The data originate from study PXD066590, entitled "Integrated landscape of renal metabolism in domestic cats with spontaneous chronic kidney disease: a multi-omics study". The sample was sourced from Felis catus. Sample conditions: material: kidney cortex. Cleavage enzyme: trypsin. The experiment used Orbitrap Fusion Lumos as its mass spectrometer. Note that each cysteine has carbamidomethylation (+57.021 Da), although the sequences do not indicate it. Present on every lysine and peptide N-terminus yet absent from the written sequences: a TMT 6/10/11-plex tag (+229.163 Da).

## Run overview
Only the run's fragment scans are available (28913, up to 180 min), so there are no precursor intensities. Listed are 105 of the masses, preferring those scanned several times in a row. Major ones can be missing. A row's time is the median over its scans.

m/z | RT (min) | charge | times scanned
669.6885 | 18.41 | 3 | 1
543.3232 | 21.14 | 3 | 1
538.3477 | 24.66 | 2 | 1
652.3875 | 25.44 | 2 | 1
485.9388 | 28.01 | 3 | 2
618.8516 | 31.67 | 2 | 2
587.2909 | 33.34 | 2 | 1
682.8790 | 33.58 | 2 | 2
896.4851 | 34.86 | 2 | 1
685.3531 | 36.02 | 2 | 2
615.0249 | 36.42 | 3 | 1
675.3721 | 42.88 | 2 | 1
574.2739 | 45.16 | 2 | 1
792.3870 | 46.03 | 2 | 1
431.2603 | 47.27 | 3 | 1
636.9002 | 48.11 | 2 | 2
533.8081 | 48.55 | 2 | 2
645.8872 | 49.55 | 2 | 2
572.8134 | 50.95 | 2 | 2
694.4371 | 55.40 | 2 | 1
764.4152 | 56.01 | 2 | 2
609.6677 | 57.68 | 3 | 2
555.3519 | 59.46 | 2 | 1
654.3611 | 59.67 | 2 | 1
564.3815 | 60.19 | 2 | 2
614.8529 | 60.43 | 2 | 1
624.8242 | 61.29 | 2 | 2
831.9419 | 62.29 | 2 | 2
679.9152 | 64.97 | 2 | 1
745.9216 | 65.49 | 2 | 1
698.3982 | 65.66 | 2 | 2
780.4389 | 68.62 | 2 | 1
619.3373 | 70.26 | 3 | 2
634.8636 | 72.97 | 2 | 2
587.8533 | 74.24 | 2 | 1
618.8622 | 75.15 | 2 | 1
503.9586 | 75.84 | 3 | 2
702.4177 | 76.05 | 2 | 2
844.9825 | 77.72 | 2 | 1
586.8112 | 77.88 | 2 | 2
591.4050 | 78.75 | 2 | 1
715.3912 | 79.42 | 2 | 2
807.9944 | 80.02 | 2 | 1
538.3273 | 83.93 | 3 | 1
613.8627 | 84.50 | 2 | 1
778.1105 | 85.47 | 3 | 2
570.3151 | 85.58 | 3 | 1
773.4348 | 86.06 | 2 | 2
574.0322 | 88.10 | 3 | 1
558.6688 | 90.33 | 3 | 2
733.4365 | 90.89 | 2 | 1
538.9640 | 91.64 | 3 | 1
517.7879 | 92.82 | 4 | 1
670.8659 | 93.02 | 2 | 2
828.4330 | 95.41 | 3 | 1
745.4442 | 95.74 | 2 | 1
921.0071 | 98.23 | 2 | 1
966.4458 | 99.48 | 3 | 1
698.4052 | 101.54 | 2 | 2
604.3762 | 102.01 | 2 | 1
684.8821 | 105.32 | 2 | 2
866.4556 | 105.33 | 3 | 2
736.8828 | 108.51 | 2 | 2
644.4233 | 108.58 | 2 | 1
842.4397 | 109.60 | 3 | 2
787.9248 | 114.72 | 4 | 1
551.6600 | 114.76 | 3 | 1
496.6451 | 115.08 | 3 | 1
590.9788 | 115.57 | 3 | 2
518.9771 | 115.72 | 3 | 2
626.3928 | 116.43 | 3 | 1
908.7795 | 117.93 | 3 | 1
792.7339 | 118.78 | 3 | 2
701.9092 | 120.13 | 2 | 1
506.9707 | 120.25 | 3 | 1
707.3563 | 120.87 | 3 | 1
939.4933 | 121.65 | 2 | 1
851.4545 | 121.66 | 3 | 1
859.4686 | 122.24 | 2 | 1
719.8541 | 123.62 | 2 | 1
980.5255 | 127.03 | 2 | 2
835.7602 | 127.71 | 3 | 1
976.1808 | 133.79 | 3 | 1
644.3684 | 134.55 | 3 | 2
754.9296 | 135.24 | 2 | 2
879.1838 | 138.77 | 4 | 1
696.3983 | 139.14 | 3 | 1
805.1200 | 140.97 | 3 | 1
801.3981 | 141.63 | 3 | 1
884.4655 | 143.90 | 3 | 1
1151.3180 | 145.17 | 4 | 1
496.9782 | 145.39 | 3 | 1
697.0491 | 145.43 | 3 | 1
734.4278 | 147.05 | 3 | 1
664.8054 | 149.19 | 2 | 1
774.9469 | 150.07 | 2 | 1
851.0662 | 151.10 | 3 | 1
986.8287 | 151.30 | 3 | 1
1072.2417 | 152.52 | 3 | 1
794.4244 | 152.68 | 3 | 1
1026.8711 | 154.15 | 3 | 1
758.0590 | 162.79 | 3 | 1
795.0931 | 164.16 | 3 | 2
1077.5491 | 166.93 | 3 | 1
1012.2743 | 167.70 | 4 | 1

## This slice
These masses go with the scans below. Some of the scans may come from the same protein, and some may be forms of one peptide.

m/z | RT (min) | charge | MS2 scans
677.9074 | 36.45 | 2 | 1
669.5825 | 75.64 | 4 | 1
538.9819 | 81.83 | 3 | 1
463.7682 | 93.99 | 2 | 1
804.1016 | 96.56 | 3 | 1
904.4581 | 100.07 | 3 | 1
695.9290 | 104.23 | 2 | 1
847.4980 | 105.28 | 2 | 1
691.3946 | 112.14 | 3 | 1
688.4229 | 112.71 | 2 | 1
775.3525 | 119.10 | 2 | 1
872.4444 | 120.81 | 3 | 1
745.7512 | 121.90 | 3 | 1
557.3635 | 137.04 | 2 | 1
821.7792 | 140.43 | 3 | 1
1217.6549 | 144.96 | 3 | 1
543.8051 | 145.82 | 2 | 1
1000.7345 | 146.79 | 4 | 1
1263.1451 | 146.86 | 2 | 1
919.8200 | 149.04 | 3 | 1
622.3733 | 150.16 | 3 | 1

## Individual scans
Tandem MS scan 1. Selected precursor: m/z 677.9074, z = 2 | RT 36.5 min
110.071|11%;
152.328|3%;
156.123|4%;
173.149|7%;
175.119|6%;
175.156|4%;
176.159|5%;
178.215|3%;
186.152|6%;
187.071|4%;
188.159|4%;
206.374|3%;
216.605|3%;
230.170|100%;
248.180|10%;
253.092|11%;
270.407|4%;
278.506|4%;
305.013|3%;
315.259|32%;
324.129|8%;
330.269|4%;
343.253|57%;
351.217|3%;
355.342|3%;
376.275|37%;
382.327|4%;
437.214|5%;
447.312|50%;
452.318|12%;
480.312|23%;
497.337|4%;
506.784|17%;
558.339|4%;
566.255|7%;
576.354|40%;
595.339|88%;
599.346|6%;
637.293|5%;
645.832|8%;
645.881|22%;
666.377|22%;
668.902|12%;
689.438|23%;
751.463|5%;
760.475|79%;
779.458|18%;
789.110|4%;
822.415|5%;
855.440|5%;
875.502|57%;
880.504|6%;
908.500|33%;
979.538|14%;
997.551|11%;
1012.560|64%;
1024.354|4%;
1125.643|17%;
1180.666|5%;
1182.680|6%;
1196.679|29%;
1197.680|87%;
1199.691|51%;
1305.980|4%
Assigned peaks: 376.275 [y_1+ +K] | 447.312 [y_2+ +A] | 576.354 [y_3+ +E] | 689.438 [y_4+ +L] | 760.475 [y_5+ +A] | 875.502 [y_6+ +D] | 1012.560 [y_7+ +H] | 506.784 [y_7++] | 343.253 [b_1+ +L] | 480.312 [b_2+ +H] | 595.339 [b_3+ +D] | 666.377 [b_4+ +A] | 779.458 [b_5+ +L] | 908.500 [b_6+ +E] | 979.538 [b_7+ +A] | 558.339 [y_3-H2O+] | 315.259 [a_1+] | 452.318 [a_2+] | 751.463 [a_5+] | 880.504 [a_6+] | 668.902 [prec-H2O++] | 187.071 [internal-DA] | 253.092 [internal-HD] | 324.129 [internal-HDA] | 437.214 [internal-HDAL] | 110.071 [Imm-H] | 230.170 [whole tag]
Interpretation: LHDALEAK
Estimated confidence: 99%

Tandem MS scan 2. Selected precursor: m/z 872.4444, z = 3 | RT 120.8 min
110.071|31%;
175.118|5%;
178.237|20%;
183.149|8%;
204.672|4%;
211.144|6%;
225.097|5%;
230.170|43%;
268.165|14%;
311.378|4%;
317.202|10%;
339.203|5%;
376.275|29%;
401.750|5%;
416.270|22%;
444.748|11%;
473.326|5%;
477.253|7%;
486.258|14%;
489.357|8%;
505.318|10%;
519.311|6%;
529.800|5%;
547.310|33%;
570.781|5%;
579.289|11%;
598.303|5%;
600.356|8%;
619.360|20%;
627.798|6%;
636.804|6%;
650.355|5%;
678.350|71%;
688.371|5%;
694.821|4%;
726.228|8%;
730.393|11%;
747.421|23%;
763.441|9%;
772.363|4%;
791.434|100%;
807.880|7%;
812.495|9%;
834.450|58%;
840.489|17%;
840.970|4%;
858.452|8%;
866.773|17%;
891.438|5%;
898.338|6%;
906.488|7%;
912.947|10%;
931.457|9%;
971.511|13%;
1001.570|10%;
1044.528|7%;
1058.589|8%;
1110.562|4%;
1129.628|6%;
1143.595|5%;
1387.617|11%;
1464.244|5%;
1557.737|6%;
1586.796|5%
Assigned peaks: 376.275 [y_1+ +K] | 505.318 [y_2+ +E] | 619.360 [y_3+ +N] | 747.421 [y_4+ +Q] | 834.450 [y_5+ +S] | 971.511 [y_6+ +H] | 486.258 [y_6++] | 579.289 [y_8++ +GE] | 636.804 [y_9++ +D] | 1387.617 [y_10+ +D] | 1557.737 [y_12+ +AV] | 807.880 [y_13++ +G] | 912.947 [y_15++ +PL] | 317.202 [b_1+ +S] | 416.270 [b_2+ +V] | 547.310 [b_3+ +M] | 678.350 [b_4+ +M] | 791.434 [b_5+ +L] | 1001.570 [b_7+ +PL] | 1058.589 [b_8+ +G] | 1129.628 [b_9+ +A] | 891.438 [b_15++] | 730.393 [y_4-NH3+] | 477.253 [y_6-H2O++] | 570.781 [y_8-NH3++] | 627.798 [y_9-H2O++] | 519.311 [a_3+] | 650.355 [a_4+] | 763.441 [a_5+] | 866.773 [prec-NH3+++] | 183.149 [internal-LP-CO] | 211.144 [internal-LP] | 225.097 [internal-HS] | 268.165 [internal-PLG] | 339.203 [internal-PLGA] | 110.071 [Imm-H] | 230.170 [whole tag]
Interpretation: SVMMLPLGAVDDGEHSQNEK
Estimated confidence: 99%

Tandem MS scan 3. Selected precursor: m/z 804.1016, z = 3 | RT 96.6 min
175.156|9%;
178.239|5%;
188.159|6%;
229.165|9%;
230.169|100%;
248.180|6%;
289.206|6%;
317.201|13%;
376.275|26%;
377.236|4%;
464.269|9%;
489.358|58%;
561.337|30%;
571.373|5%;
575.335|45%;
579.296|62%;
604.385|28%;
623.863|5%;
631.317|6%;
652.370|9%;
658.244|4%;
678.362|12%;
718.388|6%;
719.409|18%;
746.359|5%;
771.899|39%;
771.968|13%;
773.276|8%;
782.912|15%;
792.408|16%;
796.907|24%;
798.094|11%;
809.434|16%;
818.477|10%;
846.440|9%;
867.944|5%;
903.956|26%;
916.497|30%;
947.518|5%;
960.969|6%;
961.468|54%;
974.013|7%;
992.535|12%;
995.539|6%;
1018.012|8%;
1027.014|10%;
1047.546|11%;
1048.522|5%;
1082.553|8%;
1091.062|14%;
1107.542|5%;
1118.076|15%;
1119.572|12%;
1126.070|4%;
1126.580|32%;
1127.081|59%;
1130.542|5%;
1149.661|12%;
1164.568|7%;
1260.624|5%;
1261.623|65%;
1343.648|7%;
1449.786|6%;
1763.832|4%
Assigned peaks: 376.275 [y_1+ +K] | 489.358 [y_2+ +L] | 604.385 [y_3+ +D] | 719.409 [y_4+ +D] | 818.477 [y_5+ +V] | 947.518 [y_6+ +E] | 1107.542 [y_7+ +C] | 1164.568 [y_8+ +G] | 1261.623 [y_9+ +P] | 631.317 [y_9++] | 916.497 [y_12++ +VNK] | 974.013 [y_13++ +D] | 1047.546 [y_14++ +F] | 317.201 [b_1+ +S] | 464.269 [b_2+ +F] | 579.296 [b_3+ +D] | 678.362 [b_4+ +V] | 792.408 [b_5+ +N] | 1149.661 [b_6+ +K] | 575.335 [b_6++] | 623.863 [b_7++ +P] | 652.370 [b_8++ +G] | 796.907 [b_10++ +CE] | 846.440 [b_11++ +V] | 903.956 [b_12++ +D] | 961.468 [b_13++ +D] | 1018.012 [b_14++ +L] | 289.206 [a_1+] | 798.094 [prec-H2O+++] | 571.373 [internal-VNK] | 658.244 [internal-PGCEVD] | 230.169 [whole tag]
Interpretation: SFDVNKPGCEVDDLK
Estimated confidence: 99%

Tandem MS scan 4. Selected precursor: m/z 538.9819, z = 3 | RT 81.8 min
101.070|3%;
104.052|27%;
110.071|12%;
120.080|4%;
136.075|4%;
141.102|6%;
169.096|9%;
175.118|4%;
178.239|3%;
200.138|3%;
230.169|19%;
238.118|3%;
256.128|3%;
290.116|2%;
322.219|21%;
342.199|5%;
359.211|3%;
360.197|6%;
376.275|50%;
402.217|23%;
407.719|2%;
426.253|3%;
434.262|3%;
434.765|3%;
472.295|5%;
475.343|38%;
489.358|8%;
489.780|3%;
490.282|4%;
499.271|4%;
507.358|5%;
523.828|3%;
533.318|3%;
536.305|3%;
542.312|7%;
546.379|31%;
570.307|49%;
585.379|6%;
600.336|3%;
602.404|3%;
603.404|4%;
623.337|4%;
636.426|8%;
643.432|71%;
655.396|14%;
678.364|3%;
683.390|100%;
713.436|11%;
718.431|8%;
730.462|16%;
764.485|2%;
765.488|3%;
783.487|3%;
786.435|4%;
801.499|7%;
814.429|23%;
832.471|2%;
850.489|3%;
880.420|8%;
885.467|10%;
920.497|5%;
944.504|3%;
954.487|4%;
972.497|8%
Assigned peaks: 376.275 [y_1+ +K] | 475.343 [y_2+ +V] | 546.379 [y_3+ +A] | 643.432 [y_4+ +P] | 322.219 [y_4++] | 730.462 [y_5+ +S] | 801.499 [y_6+ +A] | 402.217 [b_2+ +GD] | 499.271 [b_3+ +P] | 570.307 [b_4+ +A] | 683.390 [b_5+ +L] | 814.429 [b_6+ +M] | 885.467 [b_7+ +A] | 972.497 [b_8+ +S] | 713.436 [y_5-NH3+] | 783.487 [y_6-H2O+] | 954.487 [b_8-H2O+] | 542.312 [a_4+] | 655.396 [a_5+] | 786.435 [a_6+] | 944.504 [a_8+] | 141.102 [internal-PA-CO] | 169.096 [internal-PA] | 238.118 [internal-ASP-H2O] | 256.128 [internal-ASP] | 290.116 [internal-MAS] | 104.052 [Imm-M] | 230.169 [whole tag]
Interpretation: GDPALMASPAVK
Estimated confidence: 99%

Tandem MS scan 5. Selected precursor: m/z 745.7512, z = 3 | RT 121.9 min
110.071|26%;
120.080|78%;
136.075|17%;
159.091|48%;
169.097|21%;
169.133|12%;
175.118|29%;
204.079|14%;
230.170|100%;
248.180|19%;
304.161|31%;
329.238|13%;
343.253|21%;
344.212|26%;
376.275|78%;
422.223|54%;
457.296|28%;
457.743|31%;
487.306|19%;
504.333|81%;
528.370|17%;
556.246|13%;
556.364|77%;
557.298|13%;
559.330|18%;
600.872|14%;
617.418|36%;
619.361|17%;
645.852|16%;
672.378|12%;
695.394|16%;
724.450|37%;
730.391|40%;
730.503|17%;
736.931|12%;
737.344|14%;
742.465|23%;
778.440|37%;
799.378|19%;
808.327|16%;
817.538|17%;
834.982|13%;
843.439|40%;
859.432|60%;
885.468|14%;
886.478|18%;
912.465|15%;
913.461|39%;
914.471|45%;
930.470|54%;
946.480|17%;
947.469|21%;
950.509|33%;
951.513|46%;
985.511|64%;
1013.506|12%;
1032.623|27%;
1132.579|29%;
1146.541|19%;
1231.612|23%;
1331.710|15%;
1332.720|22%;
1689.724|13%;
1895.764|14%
Assigned peaks: 376.275 [y_1+ +K] | 504.333 [y_2+ +Q] | 617.418 [y_3+ +I] | 730.503 [y_4+ +L] | 817.538 [y_5+ +S] | 1032.623 [y_8+ +GGT] | 343.253 [b_1+ +I] | 672.378 [b_4+ +AEE] | 843.439 [b_6+ +NG] | 914.471 [b_7+ +A] | 985.511 [b_8+ +A] | 1132.579 [b_9+ +F] | 487.306 [y_2-NH3+] | 886.478 [a_7+] | 120.080 [Imm-F] | 230.170 [whole tag]
Interpretation: IAEENGAAFAGGTSLIQK
Estimated confidence: 99%
Probable co-eluting peptide: AVGVPALGFSPM(+15.99)NCTPVLLHDHDER, charge 4, m/z 745.13; its peaks: 175.118 [y_1+] | 304.161 [y_2+] | 457.296 [b_3+] | 556.246 [y_4+] | 556.364 [b_4+] | 724.450 [b_6+] | 808.327 [y_6+]

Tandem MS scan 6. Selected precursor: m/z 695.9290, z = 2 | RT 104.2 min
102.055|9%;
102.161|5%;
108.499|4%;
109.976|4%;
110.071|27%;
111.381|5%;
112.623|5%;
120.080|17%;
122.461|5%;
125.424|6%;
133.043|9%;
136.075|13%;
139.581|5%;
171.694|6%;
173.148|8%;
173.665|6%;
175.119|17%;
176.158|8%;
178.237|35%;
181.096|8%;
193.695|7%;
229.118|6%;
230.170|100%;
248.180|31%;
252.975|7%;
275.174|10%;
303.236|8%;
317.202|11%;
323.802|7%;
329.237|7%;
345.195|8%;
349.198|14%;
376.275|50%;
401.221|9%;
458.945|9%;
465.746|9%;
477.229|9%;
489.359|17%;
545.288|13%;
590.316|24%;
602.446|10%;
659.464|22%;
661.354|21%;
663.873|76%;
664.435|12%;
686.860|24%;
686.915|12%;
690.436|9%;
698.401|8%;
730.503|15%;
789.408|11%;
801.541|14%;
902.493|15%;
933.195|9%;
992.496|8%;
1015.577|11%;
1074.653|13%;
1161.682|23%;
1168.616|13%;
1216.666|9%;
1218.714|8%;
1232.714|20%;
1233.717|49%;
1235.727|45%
Assigned peaks: 376.275 [y_1+ +K] | 489.359 [y_2+ +L] | 602.446 [y_3+ +L] | 659.464 [y_4+ +G] | 730.503 [y_5+ +A] | 801.541 [y_6+ +A] | 1074.653 [y_8+ +CL] | 317.202 [b_1+ +S] | 477.229 [b_2+ +C] | 590.316 [b_3+ +L] | 661.354 [b_4+ +A] | 789.408 [b_6+ +AG] | 902.493 [b_7+ +L] | 1015.577 [b_8+ +L] | 686.915 [prec-H2O++] | 133.043 [Imm-C(cam)] | 230.170 [whole tag]
Interpretation: SCLAAGLLK
Estimated confidence: 99%

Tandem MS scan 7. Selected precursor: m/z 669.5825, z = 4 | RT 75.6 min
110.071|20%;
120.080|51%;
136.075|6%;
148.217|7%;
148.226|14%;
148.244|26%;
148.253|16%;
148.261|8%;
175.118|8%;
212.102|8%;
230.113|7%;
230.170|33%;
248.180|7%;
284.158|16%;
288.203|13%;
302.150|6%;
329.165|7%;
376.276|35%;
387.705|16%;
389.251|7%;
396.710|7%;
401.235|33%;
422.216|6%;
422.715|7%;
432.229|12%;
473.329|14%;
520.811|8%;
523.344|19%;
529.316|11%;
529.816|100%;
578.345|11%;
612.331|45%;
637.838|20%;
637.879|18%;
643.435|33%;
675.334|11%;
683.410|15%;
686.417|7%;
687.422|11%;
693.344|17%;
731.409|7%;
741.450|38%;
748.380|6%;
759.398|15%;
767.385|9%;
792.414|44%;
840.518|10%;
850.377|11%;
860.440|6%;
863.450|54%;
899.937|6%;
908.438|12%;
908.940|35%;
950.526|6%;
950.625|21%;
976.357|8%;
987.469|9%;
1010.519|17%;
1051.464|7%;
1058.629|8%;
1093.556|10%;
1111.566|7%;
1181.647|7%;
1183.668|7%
Assigned peaks: 376.276 [y_1+ +K] | 523.344 [y_2+ +F] | 741.450 [y_4+ +AF] | 840.518 [y_5+ +V] | 908.438 [y_13++] | 401.235 [b_2+ +GN] | 612.331 [b_4+ +PN] | 759.398 [b_5+ +F] | 860.440 [b_6+ +T] | 731.409 [a_5+] | 110.071 [Imm-H] | 120.080 [Imm-F] | 230.170 [whole tag]
Interpretation: GNPNFTPGEHCEEHVAFFK
Estimated confidence: 90%

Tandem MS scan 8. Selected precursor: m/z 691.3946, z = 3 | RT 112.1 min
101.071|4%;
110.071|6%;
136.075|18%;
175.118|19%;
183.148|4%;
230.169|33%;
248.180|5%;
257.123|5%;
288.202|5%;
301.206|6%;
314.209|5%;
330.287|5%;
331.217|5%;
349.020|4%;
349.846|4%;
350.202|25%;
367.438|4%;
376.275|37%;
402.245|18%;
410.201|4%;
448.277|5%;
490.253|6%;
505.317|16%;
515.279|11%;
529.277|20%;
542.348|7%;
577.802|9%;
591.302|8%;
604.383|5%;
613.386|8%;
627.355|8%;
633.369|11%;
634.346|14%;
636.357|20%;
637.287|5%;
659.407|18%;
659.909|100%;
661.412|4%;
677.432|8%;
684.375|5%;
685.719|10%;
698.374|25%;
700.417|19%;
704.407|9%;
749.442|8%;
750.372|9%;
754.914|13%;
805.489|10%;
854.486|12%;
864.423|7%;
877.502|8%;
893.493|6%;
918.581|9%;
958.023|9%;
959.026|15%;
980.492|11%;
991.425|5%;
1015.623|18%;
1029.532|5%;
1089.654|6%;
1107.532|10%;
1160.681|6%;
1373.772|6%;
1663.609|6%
Assigned peaks: 175.118 [y_1+ +R] | 288.202 [y_2+ +I] | 677.432 [y_5+ +ILY] | 805.489 [y_6+ +Q] | 918.581 [y_7+ +L] | 1015.623 [y_8+ +P] | 1373.772 [y_11+ +TQE] | 331.217 [b_1+ +T] | 350.202 [b_4++ +RPD] | 529.277 [b_7++ +TQE] | 577.802 [b_8++ +P] | 634.346 [b_9++ +L] | 698.374 [b_10++ +Q] | 754.914 [b_11++ +I] | 685.719 [prec-NH3+++] | 101.071 [Imm-Q] | 136.075 [Imm-Y] | 230.169 [whole tag]
Interpretation: TRPDTQEPLQILYIR
Estimated confidence: 99%

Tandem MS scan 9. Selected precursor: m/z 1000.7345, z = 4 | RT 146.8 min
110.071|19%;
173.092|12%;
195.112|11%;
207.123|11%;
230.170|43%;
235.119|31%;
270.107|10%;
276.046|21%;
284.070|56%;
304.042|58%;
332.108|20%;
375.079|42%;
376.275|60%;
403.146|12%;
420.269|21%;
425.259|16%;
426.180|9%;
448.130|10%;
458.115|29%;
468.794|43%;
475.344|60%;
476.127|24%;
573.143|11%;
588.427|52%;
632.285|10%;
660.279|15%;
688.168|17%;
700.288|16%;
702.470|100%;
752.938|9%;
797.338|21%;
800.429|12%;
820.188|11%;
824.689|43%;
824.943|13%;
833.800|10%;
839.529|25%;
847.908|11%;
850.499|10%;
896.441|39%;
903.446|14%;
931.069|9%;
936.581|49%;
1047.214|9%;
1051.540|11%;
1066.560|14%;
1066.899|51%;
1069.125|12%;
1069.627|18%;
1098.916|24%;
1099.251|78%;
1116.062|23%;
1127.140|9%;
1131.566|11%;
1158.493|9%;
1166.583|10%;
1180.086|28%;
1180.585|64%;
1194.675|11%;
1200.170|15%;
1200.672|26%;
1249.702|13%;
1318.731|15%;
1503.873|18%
Assigned peaks: none made
Interpretation: none found

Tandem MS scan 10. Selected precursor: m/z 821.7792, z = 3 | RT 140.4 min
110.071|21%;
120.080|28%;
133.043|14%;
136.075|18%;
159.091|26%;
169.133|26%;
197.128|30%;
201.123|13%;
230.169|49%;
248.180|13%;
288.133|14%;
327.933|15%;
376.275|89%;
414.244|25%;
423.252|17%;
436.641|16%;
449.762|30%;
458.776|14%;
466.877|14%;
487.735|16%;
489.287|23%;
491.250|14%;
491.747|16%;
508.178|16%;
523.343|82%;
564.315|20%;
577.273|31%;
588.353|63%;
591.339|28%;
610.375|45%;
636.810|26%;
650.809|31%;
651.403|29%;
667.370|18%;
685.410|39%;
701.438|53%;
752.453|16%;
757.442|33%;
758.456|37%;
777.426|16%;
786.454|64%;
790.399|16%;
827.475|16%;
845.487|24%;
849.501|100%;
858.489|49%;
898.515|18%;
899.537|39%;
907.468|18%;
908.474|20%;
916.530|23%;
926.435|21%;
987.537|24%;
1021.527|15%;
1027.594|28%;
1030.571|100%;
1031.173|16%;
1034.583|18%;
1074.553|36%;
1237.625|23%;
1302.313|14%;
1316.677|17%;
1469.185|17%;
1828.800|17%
Assigned peaks: 376.275 [y_1+ +K] | 523.343 [y_2+ +F] | 610.375 [y_3+ +S] | 757.442 [y_4+ +F] | 858.489 [y_5+ +T] | 987.537 [y_6+ +E] | 1237.625 [y_8+ +YS] | 489.287 [b_3+ +TSA] | 588.353 [b_4+ +V] | 701.438 [b_5+ +L] | 758.456 [b_6+ +G] | 845.487 [b_7+ +S] | 916.530 [b_8+ +A] | 1030.571 [b_9+ +N] | 827.475 [b_7-H2O+] | 898.515 [b_8-H2O+] | 169.133 [internal-PV-CO] | 197.128 [internal-PV] | 120.080 [Imm-F] | 136.075 [Imm-Y] | 230.169 [whole tag]
Interpretation: TSAVLGSANPVYSETFSFK
Estimated confidence: 99%

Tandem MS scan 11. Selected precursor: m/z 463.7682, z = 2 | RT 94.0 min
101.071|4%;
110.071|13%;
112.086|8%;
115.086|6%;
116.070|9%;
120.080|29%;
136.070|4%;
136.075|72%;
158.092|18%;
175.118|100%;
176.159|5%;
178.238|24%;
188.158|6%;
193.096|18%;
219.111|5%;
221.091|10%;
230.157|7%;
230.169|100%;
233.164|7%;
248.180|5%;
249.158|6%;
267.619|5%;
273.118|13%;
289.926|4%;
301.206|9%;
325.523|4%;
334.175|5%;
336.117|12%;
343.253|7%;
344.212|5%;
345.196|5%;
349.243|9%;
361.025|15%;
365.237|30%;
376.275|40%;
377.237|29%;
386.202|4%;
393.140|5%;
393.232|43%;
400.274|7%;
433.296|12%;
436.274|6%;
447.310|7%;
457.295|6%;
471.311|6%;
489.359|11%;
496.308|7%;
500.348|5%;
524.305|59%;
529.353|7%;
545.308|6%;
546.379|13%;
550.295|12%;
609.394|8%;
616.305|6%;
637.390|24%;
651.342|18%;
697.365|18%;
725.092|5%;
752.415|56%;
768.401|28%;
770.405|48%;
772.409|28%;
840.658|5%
Assigned peaks: none made
Interpretation: none found

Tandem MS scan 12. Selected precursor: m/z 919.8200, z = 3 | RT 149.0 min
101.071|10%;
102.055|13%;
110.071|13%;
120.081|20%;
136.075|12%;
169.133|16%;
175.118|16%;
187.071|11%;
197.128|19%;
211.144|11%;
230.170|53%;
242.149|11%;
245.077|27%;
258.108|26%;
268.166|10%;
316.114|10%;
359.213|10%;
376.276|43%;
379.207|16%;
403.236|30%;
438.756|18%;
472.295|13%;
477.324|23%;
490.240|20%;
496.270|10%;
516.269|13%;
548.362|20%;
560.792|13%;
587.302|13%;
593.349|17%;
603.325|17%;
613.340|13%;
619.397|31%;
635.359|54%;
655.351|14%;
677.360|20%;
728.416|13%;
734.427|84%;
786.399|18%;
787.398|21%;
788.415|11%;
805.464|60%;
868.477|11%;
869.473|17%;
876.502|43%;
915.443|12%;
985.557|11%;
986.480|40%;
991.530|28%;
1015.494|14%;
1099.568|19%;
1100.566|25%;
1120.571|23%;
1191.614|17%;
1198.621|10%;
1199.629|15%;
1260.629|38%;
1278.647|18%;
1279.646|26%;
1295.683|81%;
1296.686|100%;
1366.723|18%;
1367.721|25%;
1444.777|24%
Assigned peaks: 175.118 [y_1+ +R] | 379.207 [y_3+ +FG] | 516.269 [y_4+ +H] | 587.302 [y_5+ +A] | 786.399 [y_7+ +AQ] | 915.443 [y_8+ +E] | 986.480 [y_9+ +A] | 1099.568 [y_10+ +L] | 1198.621 [y_11+ +V] | 1295.683 [y_12+ +P] | 1366.723 [y_13+ +A] | 359.213 [b_1+ +E] | 472.295 [b_2+ +L] | 635.359 [b_3+ +Y] | 734.427 [b_4+ +V] | 805.464 [b_5+ +A] | 876.502 [b_6+ +A] | 991.530 [b_7+ +D] | 1120.571 [b_8+ +E] | 1191.614 [b_9+ +A] | 1278.647 [b_10+ +S] | 1260.629 [b_10-H2O+] | 169.133 [internal-PV-CO] | 187.071 [internal-AD] | 197.128 [internal-PV] | 242.149 [internal-VAA] | 245.077 [internal-DE] | 258.108 [internal-AAD] | 268.166 [internal-APV] | 316.114 [internal-ADE] | 101.071 [Imm-Q] | 102.055 [Imm-E] | 110.071 [Imm-H] | 120.081 [Imm-F] | 136.075 [Imm-Y] | 230.170 [whole tag] | 1100.566 [y_10+ M+1] | 1279.646 [b_10+ M+1] | 1296.686 [y_12+ M+1] | 1367.721 [y_13+ M+1]
Interpretation: ELYVAADEASIAPVLAEAQAHFGR
Estimated confidence: 99%

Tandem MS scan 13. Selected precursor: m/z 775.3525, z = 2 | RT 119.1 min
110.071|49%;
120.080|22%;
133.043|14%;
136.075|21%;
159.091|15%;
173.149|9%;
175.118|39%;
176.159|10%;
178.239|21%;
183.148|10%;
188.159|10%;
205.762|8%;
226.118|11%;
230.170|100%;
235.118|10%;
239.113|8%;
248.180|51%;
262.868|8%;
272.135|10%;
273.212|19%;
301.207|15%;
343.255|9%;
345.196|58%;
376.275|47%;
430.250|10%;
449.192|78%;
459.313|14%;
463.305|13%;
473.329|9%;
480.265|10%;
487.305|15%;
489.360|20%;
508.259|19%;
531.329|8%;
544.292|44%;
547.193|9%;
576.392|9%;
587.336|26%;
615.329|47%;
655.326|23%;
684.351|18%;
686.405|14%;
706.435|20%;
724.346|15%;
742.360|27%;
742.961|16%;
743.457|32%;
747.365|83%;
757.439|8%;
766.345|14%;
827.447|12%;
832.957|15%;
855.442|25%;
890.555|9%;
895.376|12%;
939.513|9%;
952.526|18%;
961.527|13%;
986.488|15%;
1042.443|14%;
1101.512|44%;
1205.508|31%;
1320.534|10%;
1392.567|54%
Assigned peaks: 175.118 [y_1+ +R] | 449.192 [y_3+ +CN] | 895.376 [y_7+] | 1042.443 [y_8+ +F] | 1205.508 [y_9+ +Y] | 345.196 [b_1+ +D] | 508.259 [b_2+ +Y] | 655.326 [b_3+ +F] | 742.360 [b_4+ +S] | 855.442 [b_5+ +L] | 986.488 [b_6+ +M] | 1101.512 [b_7+ +D] | 272.135 [y_2-NH3+] | 547.193 [y_4-NH3+] | 724.346 [b_4-H2O+] | 480.265 [a_2+] | 827.447 [a_5+] | 766.345 [prec-H2O++] | 120.080 [Imm-F] | 133.043 [Imm-C(cam)] | 136.075 [Imm-Y] | 230.170 [whole tag]
Interpretation: DYFSLMDCNR
Estimated confidence: 99%

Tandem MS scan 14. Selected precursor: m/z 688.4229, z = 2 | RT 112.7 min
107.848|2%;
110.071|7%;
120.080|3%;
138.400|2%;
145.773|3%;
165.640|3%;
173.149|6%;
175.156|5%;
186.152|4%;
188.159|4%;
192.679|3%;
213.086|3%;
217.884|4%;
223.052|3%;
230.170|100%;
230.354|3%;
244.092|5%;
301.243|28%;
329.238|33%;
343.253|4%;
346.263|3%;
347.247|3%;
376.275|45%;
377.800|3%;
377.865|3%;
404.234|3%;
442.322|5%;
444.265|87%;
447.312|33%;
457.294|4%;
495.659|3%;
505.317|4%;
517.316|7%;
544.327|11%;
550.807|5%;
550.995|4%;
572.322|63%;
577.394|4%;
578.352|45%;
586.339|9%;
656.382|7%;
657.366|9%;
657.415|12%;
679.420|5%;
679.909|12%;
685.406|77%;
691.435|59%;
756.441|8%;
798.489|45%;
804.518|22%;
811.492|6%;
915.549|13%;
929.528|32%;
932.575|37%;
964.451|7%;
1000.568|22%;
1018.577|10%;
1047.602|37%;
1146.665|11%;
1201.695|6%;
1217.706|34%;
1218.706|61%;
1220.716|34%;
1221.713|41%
Assigned peaks: 376.275 [y_1+ +K] | 447.312 [y_2+ +A] | 578.352 [y_3+ +M] | 691.435 [y_4+ +I] | 804.518 [y_5+ +I] | 932.575 [y_6+ +Q] | 1047.602 [y_7+ +D] | 329.238 [b_1+ +V] | 444.265 [b_2+ +D] | 572.322 [b_3+ +Q] | 685.406 [b_4+ +I] | 798.489 [b_5+ +I] | 929.528 [b_6+ +M] | 1000.568 [b_7+ +A] | 915.549 [y_6-NH3+] | 301.243 [a_1+] | 544.327 [a_3+] | 657.415 [a_4+] | 679.420 [prec-H2O++] | 679.909 [prec-NH3++] | 244.092 [internal-DQ] | 230.170 [whole tag]
Interpretation: VDQIIMAK
Estimated confidence: 99%

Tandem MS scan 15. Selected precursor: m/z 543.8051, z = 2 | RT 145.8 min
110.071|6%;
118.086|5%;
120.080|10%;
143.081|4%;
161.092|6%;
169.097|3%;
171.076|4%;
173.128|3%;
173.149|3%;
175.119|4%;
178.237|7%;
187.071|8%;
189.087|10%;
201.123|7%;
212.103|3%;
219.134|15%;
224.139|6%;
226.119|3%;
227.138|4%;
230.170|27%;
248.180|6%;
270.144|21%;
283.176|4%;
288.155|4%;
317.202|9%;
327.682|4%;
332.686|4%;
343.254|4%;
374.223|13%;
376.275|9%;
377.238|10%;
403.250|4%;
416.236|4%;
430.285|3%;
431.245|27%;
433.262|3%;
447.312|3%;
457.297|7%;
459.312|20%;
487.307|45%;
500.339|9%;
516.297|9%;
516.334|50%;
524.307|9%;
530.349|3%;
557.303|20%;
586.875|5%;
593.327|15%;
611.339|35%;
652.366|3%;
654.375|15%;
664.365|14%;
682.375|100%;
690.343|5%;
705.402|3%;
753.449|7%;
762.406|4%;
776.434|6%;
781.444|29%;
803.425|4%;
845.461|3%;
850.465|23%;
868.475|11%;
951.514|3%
Assigned peaks: none made
Interpretation: not identified

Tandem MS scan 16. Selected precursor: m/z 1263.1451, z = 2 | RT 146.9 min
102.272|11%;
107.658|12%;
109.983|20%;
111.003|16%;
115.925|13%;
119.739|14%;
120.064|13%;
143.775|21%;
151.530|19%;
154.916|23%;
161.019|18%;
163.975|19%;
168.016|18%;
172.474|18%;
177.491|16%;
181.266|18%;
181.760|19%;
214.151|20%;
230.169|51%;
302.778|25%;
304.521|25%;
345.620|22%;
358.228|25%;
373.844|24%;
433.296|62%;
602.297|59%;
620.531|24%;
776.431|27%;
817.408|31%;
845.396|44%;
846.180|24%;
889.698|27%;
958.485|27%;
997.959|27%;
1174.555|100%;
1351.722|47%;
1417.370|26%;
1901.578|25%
Assigned peaks: 433.296 [y_2+ +GK] | 776.431 [y_5+ +EVD] | 1351.722 [y_10+] | 358.228 [b_1+ +Q] | 602.297 [b_3+ +ED] | 845.396 [b_5+ +GW] | 958.485 [b_6+ +L] | 1174.555 [b_8+ +TD] | 230.169 [whole tag]
Interpretation: QEDGWLTDPYTLTEVDGK
Estimated confidence: 90%

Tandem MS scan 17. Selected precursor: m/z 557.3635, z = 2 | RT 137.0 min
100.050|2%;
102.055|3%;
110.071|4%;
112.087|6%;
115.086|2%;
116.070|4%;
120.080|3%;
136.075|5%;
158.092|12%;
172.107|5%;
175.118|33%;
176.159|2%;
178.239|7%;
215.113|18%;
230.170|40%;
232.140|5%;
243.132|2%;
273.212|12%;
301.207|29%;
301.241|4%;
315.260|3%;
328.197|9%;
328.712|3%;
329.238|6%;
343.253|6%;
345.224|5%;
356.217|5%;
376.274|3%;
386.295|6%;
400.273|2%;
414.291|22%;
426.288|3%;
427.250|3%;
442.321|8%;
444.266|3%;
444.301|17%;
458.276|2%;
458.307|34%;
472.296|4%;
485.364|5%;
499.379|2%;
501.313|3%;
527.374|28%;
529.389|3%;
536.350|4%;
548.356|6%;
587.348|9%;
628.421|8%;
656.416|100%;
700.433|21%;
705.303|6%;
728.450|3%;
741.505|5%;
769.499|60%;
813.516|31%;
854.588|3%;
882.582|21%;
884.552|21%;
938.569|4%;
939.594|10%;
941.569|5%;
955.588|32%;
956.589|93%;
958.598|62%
Assigned peaks: 175.118 [y_1+ +R] | 232.140 [y_2+ +G] | 345.224 [y_3+ +L] | 458.307 [y_4+ +I] | 587.348 [y_5+ +E] | 700.433 [y_6+ +L] | 813.516 [y_7+ +L] | 301.207 [b_1+ +A] | 414.291 [b_2+ +L] | 527.374 [b_3+ +L] | 656.416 [b_4+ +E] | 769.499 [b_5+ +I] | 882.582 [b_6+ +L] | 158.092 [y_1-NH3+] | 215.113 [y_2-NH3+] | 328.197 [y_3-NH3+] | 273.212 [a_1+] | 386.295 [a_2+] | 499.379 [a_3+] | 628.421 [a_4+] | 741.505 [a_5+] | 854.588 [a_6+] | 548.356 [prec-H2O++] | 243.132 [internal-LE] | 356.217 [internal-LLE] | 102.055 [Imm-E] | 112.087 [Imm-R-NH3] | 230.170 [whole tag]
Interpretation: ALLEILGR
Estimated confidence: 98%

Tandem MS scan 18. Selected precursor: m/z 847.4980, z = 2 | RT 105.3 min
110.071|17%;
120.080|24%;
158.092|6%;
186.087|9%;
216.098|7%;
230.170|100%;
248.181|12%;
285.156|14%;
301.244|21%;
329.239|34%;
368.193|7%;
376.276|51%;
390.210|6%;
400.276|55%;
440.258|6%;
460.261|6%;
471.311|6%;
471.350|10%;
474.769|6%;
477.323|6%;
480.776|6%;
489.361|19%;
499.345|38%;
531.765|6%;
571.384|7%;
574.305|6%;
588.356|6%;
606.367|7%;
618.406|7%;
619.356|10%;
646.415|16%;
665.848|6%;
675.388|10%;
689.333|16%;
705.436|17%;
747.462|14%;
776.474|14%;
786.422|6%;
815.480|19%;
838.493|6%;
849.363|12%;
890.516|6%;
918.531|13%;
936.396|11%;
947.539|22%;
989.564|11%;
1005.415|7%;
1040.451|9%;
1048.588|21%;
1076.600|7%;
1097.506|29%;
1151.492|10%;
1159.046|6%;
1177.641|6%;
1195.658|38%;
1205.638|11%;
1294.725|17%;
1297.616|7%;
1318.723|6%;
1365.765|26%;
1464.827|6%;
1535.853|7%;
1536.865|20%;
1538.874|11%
Assigned peaks: 376.276 [y_1+ +K] | 489.361 [y_2+ +I] | 618.406 [y_3+ +E] | 705.436 [y_4+ +S] | 776.474 [y_5+ +A] | 890.516 [y_6+ +N] | 947.539 [y_7+ +G] | 1048.588 [y_8+ +T] | 1195.658 [y_9+ +F] | 1294.725 [y_10+ +V] | 1365.765 [y_11+ +A] | 329.239 [b_1+ +V] | 400.276 [b_2+ +A] | 499.345 [b_3+ +V] | 646.415 [b_4+ +F] | 747.462 [b_5+ +T] | 918.531 [b_7+ +GN] | 989.564 [b_8+ +A] | 1076.600 [b_9+ +S] | 1205.638 [b_10+ +E] | 1318.723 [b_11+ +I] | 1177.641 [y_9-H2O+] | 301.244 [a_1+] | 471.350 [a_3+] | 838.493 [prec-H2O++] | 158.092 [internal-NA-CO] | 186.087 [internal-NA] | 120.080 [Imm-F] | 230.170 [whole tag]
Interpretation: VAVFTGNASEIK
Estimated confidence: 99%

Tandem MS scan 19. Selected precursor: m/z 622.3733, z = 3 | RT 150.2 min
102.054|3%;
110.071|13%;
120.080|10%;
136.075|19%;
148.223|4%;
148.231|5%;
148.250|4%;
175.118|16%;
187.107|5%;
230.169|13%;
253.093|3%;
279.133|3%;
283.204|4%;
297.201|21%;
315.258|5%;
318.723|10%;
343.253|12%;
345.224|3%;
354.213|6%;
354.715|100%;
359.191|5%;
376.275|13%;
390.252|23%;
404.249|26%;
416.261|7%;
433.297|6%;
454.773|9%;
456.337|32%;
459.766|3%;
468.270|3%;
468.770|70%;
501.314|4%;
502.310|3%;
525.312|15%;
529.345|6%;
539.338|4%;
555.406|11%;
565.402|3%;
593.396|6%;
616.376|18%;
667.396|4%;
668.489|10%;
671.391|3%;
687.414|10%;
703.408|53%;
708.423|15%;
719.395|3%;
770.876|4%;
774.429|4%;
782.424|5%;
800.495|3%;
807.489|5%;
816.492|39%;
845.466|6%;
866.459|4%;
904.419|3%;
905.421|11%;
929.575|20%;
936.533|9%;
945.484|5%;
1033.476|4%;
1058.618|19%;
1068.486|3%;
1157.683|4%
Assigned peaks: 175.118 [y_1+ +R] | 345.224 [y_3+ +VA] | 416.261 [y_4+ +A] | 529.345 [y_5+ +L] | 616.376 [y_6+ +S] | 703.408 [y_7+ +S] | 816.492 [y_8+ +L] | 929.575 [y_9+ +L] | 1058.618 [y_10+ +E] | 1157.683 [y_11+ +V] | 343.253 [b_1+ +I] | 456.337 [b_2+ +L] | 593.396 [b_3+ +H] | 297.201 [b_3++] | 708.423 [b_4+ +D] | 354.715 [b_4++] | 807.489 [b_5+ +V] | 404.249 [b_5++] | 936.533 [b_6+ +E] | 468.770 [b_6++] | 525.312 [b_7++ +L] | 459.766 [b_6-H2O++] | 315.258 [a_1+] | 565.402 [a_3+] | 253.093 [internal-HD] | 359.191 [internal-SSLA] | 102.054 [Imm-E] | 110.071 [Imm-H] | 230.169 [whole tag]
Interpretation: ILHDVELLSSLAVAR
Estimated confidence: 99%

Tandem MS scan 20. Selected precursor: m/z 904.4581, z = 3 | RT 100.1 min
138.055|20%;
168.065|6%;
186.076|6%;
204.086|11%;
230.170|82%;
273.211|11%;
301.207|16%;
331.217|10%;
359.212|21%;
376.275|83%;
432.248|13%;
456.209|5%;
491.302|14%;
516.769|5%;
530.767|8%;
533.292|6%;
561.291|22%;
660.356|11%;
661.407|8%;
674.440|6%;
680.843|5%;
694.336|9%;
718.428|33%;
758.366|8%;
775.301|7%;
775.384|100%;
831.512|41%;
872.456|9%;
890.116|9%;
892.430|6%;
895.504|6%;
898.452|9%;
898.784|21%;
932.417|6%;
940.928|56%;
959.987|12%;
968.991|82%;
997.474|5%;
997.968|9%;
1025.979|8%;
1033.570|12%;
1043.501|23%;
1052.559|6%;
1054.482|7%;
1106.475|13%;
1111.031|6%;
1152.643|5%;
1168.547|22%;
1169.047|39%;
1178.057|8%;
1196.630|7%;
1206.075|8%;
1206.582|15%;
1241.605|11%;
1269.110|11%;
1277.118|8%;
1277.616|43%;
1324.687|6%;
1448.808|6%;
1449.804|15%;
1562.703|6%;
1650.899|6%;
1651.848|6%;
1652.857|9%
Assigned peaks: 376.275 [y_1+ +K] | 491.302 [y_2+ +D] | 661.407 [y_4+ +GL] | 718.428 [y_5+ +G] | 831.512 [y_6+ +I] | 1033.570 [y_8+ +SD] | 1196.630 [y_9+ +Y] | 1324.687 [y_10+ +Q] | 1651.848 [y_13+ +PTE] | 968.991 [y_15++ +ER] | 1206.075 [y_19++] | 301.207 [b_1+ +A] | 432.248 [b_2+ +M] | 561.291 [b_3+ +E] | 660.356 [b_4+ +V] | 775.384 [b_5+ +D] | 530.767 [b_7++ +ER] | 694.336 [b_10++ +PTE] | 758.366 [b_11++ +Q] | 940.928 [b_14++ +YSD] | 997.474 [b_15++ +I] | 1025.979 [b_16++ +G] | 1054.482 [b_17++ +G] | 1111.031 [b_18++ +L] | 1168.547 [b_19++ +D] | 959.987 [y_15-H2O++] | 1043.501 [b_7-NH3+] | 1241.605 [b_9-NH3+] | 932.417 [b_14-NH3++] | 273.211 [a_1+] | 533.292 [a_3+] | 898.452 [prec-H2O+++] | 898.784 [prec-NH3+++] | 456.209 [internal-PTEQ] | 230.170 [whole tag] | 997.968 [b_15++ M+1] | 1169.047 [b_19++ M+1] | 1206.582 [y_19++ M+1] | 1652.857 [y_13+ M+1]
Interpretation: AMEVDERPTEQYSDIGGLDK
Estimated confidence: 99%

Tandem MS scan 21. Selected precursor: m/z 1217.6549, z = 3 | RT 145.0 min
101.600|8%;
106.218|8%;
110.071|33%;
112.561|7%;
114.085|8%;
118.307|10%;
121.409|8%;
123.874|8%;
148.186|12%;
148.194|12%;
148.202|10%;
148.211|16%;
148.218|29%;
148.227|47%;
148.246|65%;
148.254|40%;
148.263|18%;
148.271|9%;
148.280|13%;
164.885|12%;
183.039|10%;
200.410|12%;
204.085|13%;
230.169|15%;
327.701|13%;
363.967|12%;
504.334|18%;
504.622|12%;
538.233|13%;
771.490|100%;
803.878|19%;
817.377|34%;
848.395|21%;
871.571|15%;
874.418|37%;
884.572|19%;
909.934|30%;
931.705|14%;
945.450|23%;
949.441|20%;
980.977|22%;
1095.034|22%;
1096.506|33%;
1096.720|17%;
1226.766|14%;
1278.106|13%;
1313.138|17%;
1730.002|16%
Assigned peaks: 504.334 [y_2+ +QK] | 771.490 [y_5+ +PGL] | 884.572 [y_6+ +L] | 1096.720 [y_8+ +VL] | 848.395 [b_6+] | 949.441 [b_7+ +T] | 1096.506 [b_8+ +F] | 817.377 [b_13++] | 110.071 [Imm-H] | 230.169 [whole tag]
Interpretation: SQSSNDTFPTAMHIAAAVEVHEVLLPGLQK as its M+2 isotope
Estimated confidence: 90%

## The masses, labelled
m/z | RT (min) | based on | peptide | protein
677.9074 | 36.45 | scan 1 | LHDALEAK | Fumarate hydratase, mitochondrial (A0ABI7WHS5)
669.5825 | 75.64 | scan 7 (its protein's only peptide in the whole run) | GNPNFTPGEHCEEHVAFFK | RMC1 (rests on one peptide)
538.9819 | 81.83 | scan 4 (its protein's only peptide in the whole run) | GDPALMASPAVK | NAXE (rests on one peptide)
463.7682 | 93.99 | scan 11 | unknown | -
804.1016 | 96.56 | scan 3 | SFDVNKPGCEVDDLK | EIF2S3
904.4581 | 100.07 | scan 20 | AMEVDERPTEQYSDIGGLDK | PSMC3
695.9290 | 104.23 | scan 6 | SCLAAGLLK | PECR
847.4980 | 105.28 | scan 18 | VAVFTGNASEIK | MRPL1
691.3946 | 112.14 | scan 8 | TRPDTQEPLQILYIR | FLAD1
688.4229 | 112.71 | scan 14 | VDQIIMAK | CCT8
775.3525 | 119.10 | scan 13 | DYFSLMDCNR | HSCB
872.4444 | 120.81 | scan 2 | SVMMLPLGAVDDGEHSQNEK | CNDP1
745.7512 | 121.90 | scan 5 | IAEENGAAFAGGTSLIQK | MRPL1
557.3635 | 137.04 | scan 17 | ALLEILGR | IGFALS
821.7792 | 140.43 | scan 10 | TSAVLGSANPVYSETFSFK | C2 domain-containing protein (A0ABI7WNX7)
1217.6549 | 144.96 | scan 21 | SQSSNDTFPTAMHIAAAVEVHEVLLPGLQK as its M+2 isotope | Fumarate hydratase, mitochondrial (A0ABI7WHS5)
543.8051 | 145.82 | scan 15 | unknown | -
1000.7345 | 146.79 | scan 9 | unknown | -
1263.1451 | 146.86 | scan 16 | QEDGWLTDPYTLTEVDGK | CNDP1
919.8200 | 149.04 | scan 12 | ELYVAADEASIAPVLAEAQAHFGR | FLAD1
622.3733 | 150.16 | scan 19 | ILHDVELLSSLAVAR | MAN2C1

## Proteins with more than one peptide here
- Scans 1 and 21: 2 peptides of Fumarate hydratase, mitochondrial (FH, A0ABI7WHS5). These scans cover residues 206-243 of its 532 residues.
- Scans 2 and 16: 2 peptides of Peptidase M20 dimerisation domain-containing protein (CNDP1, A0ABI7X591). These scans cover residues 117-134 and 441-460 of its 515 residues.
- Scans 5 and 18: 2 peptides of Large ribosomal subunit protein uL1m (MRPL1, A0ABI7ZLU2). These scans cover residues 157-186 of its 325 residues.
- Scans 8 and 12: 2 peptides of FAD synthase (FLAD1, A0ABI7YX31). These scans cover residues 198-221 and 338-352 of its 502 residues.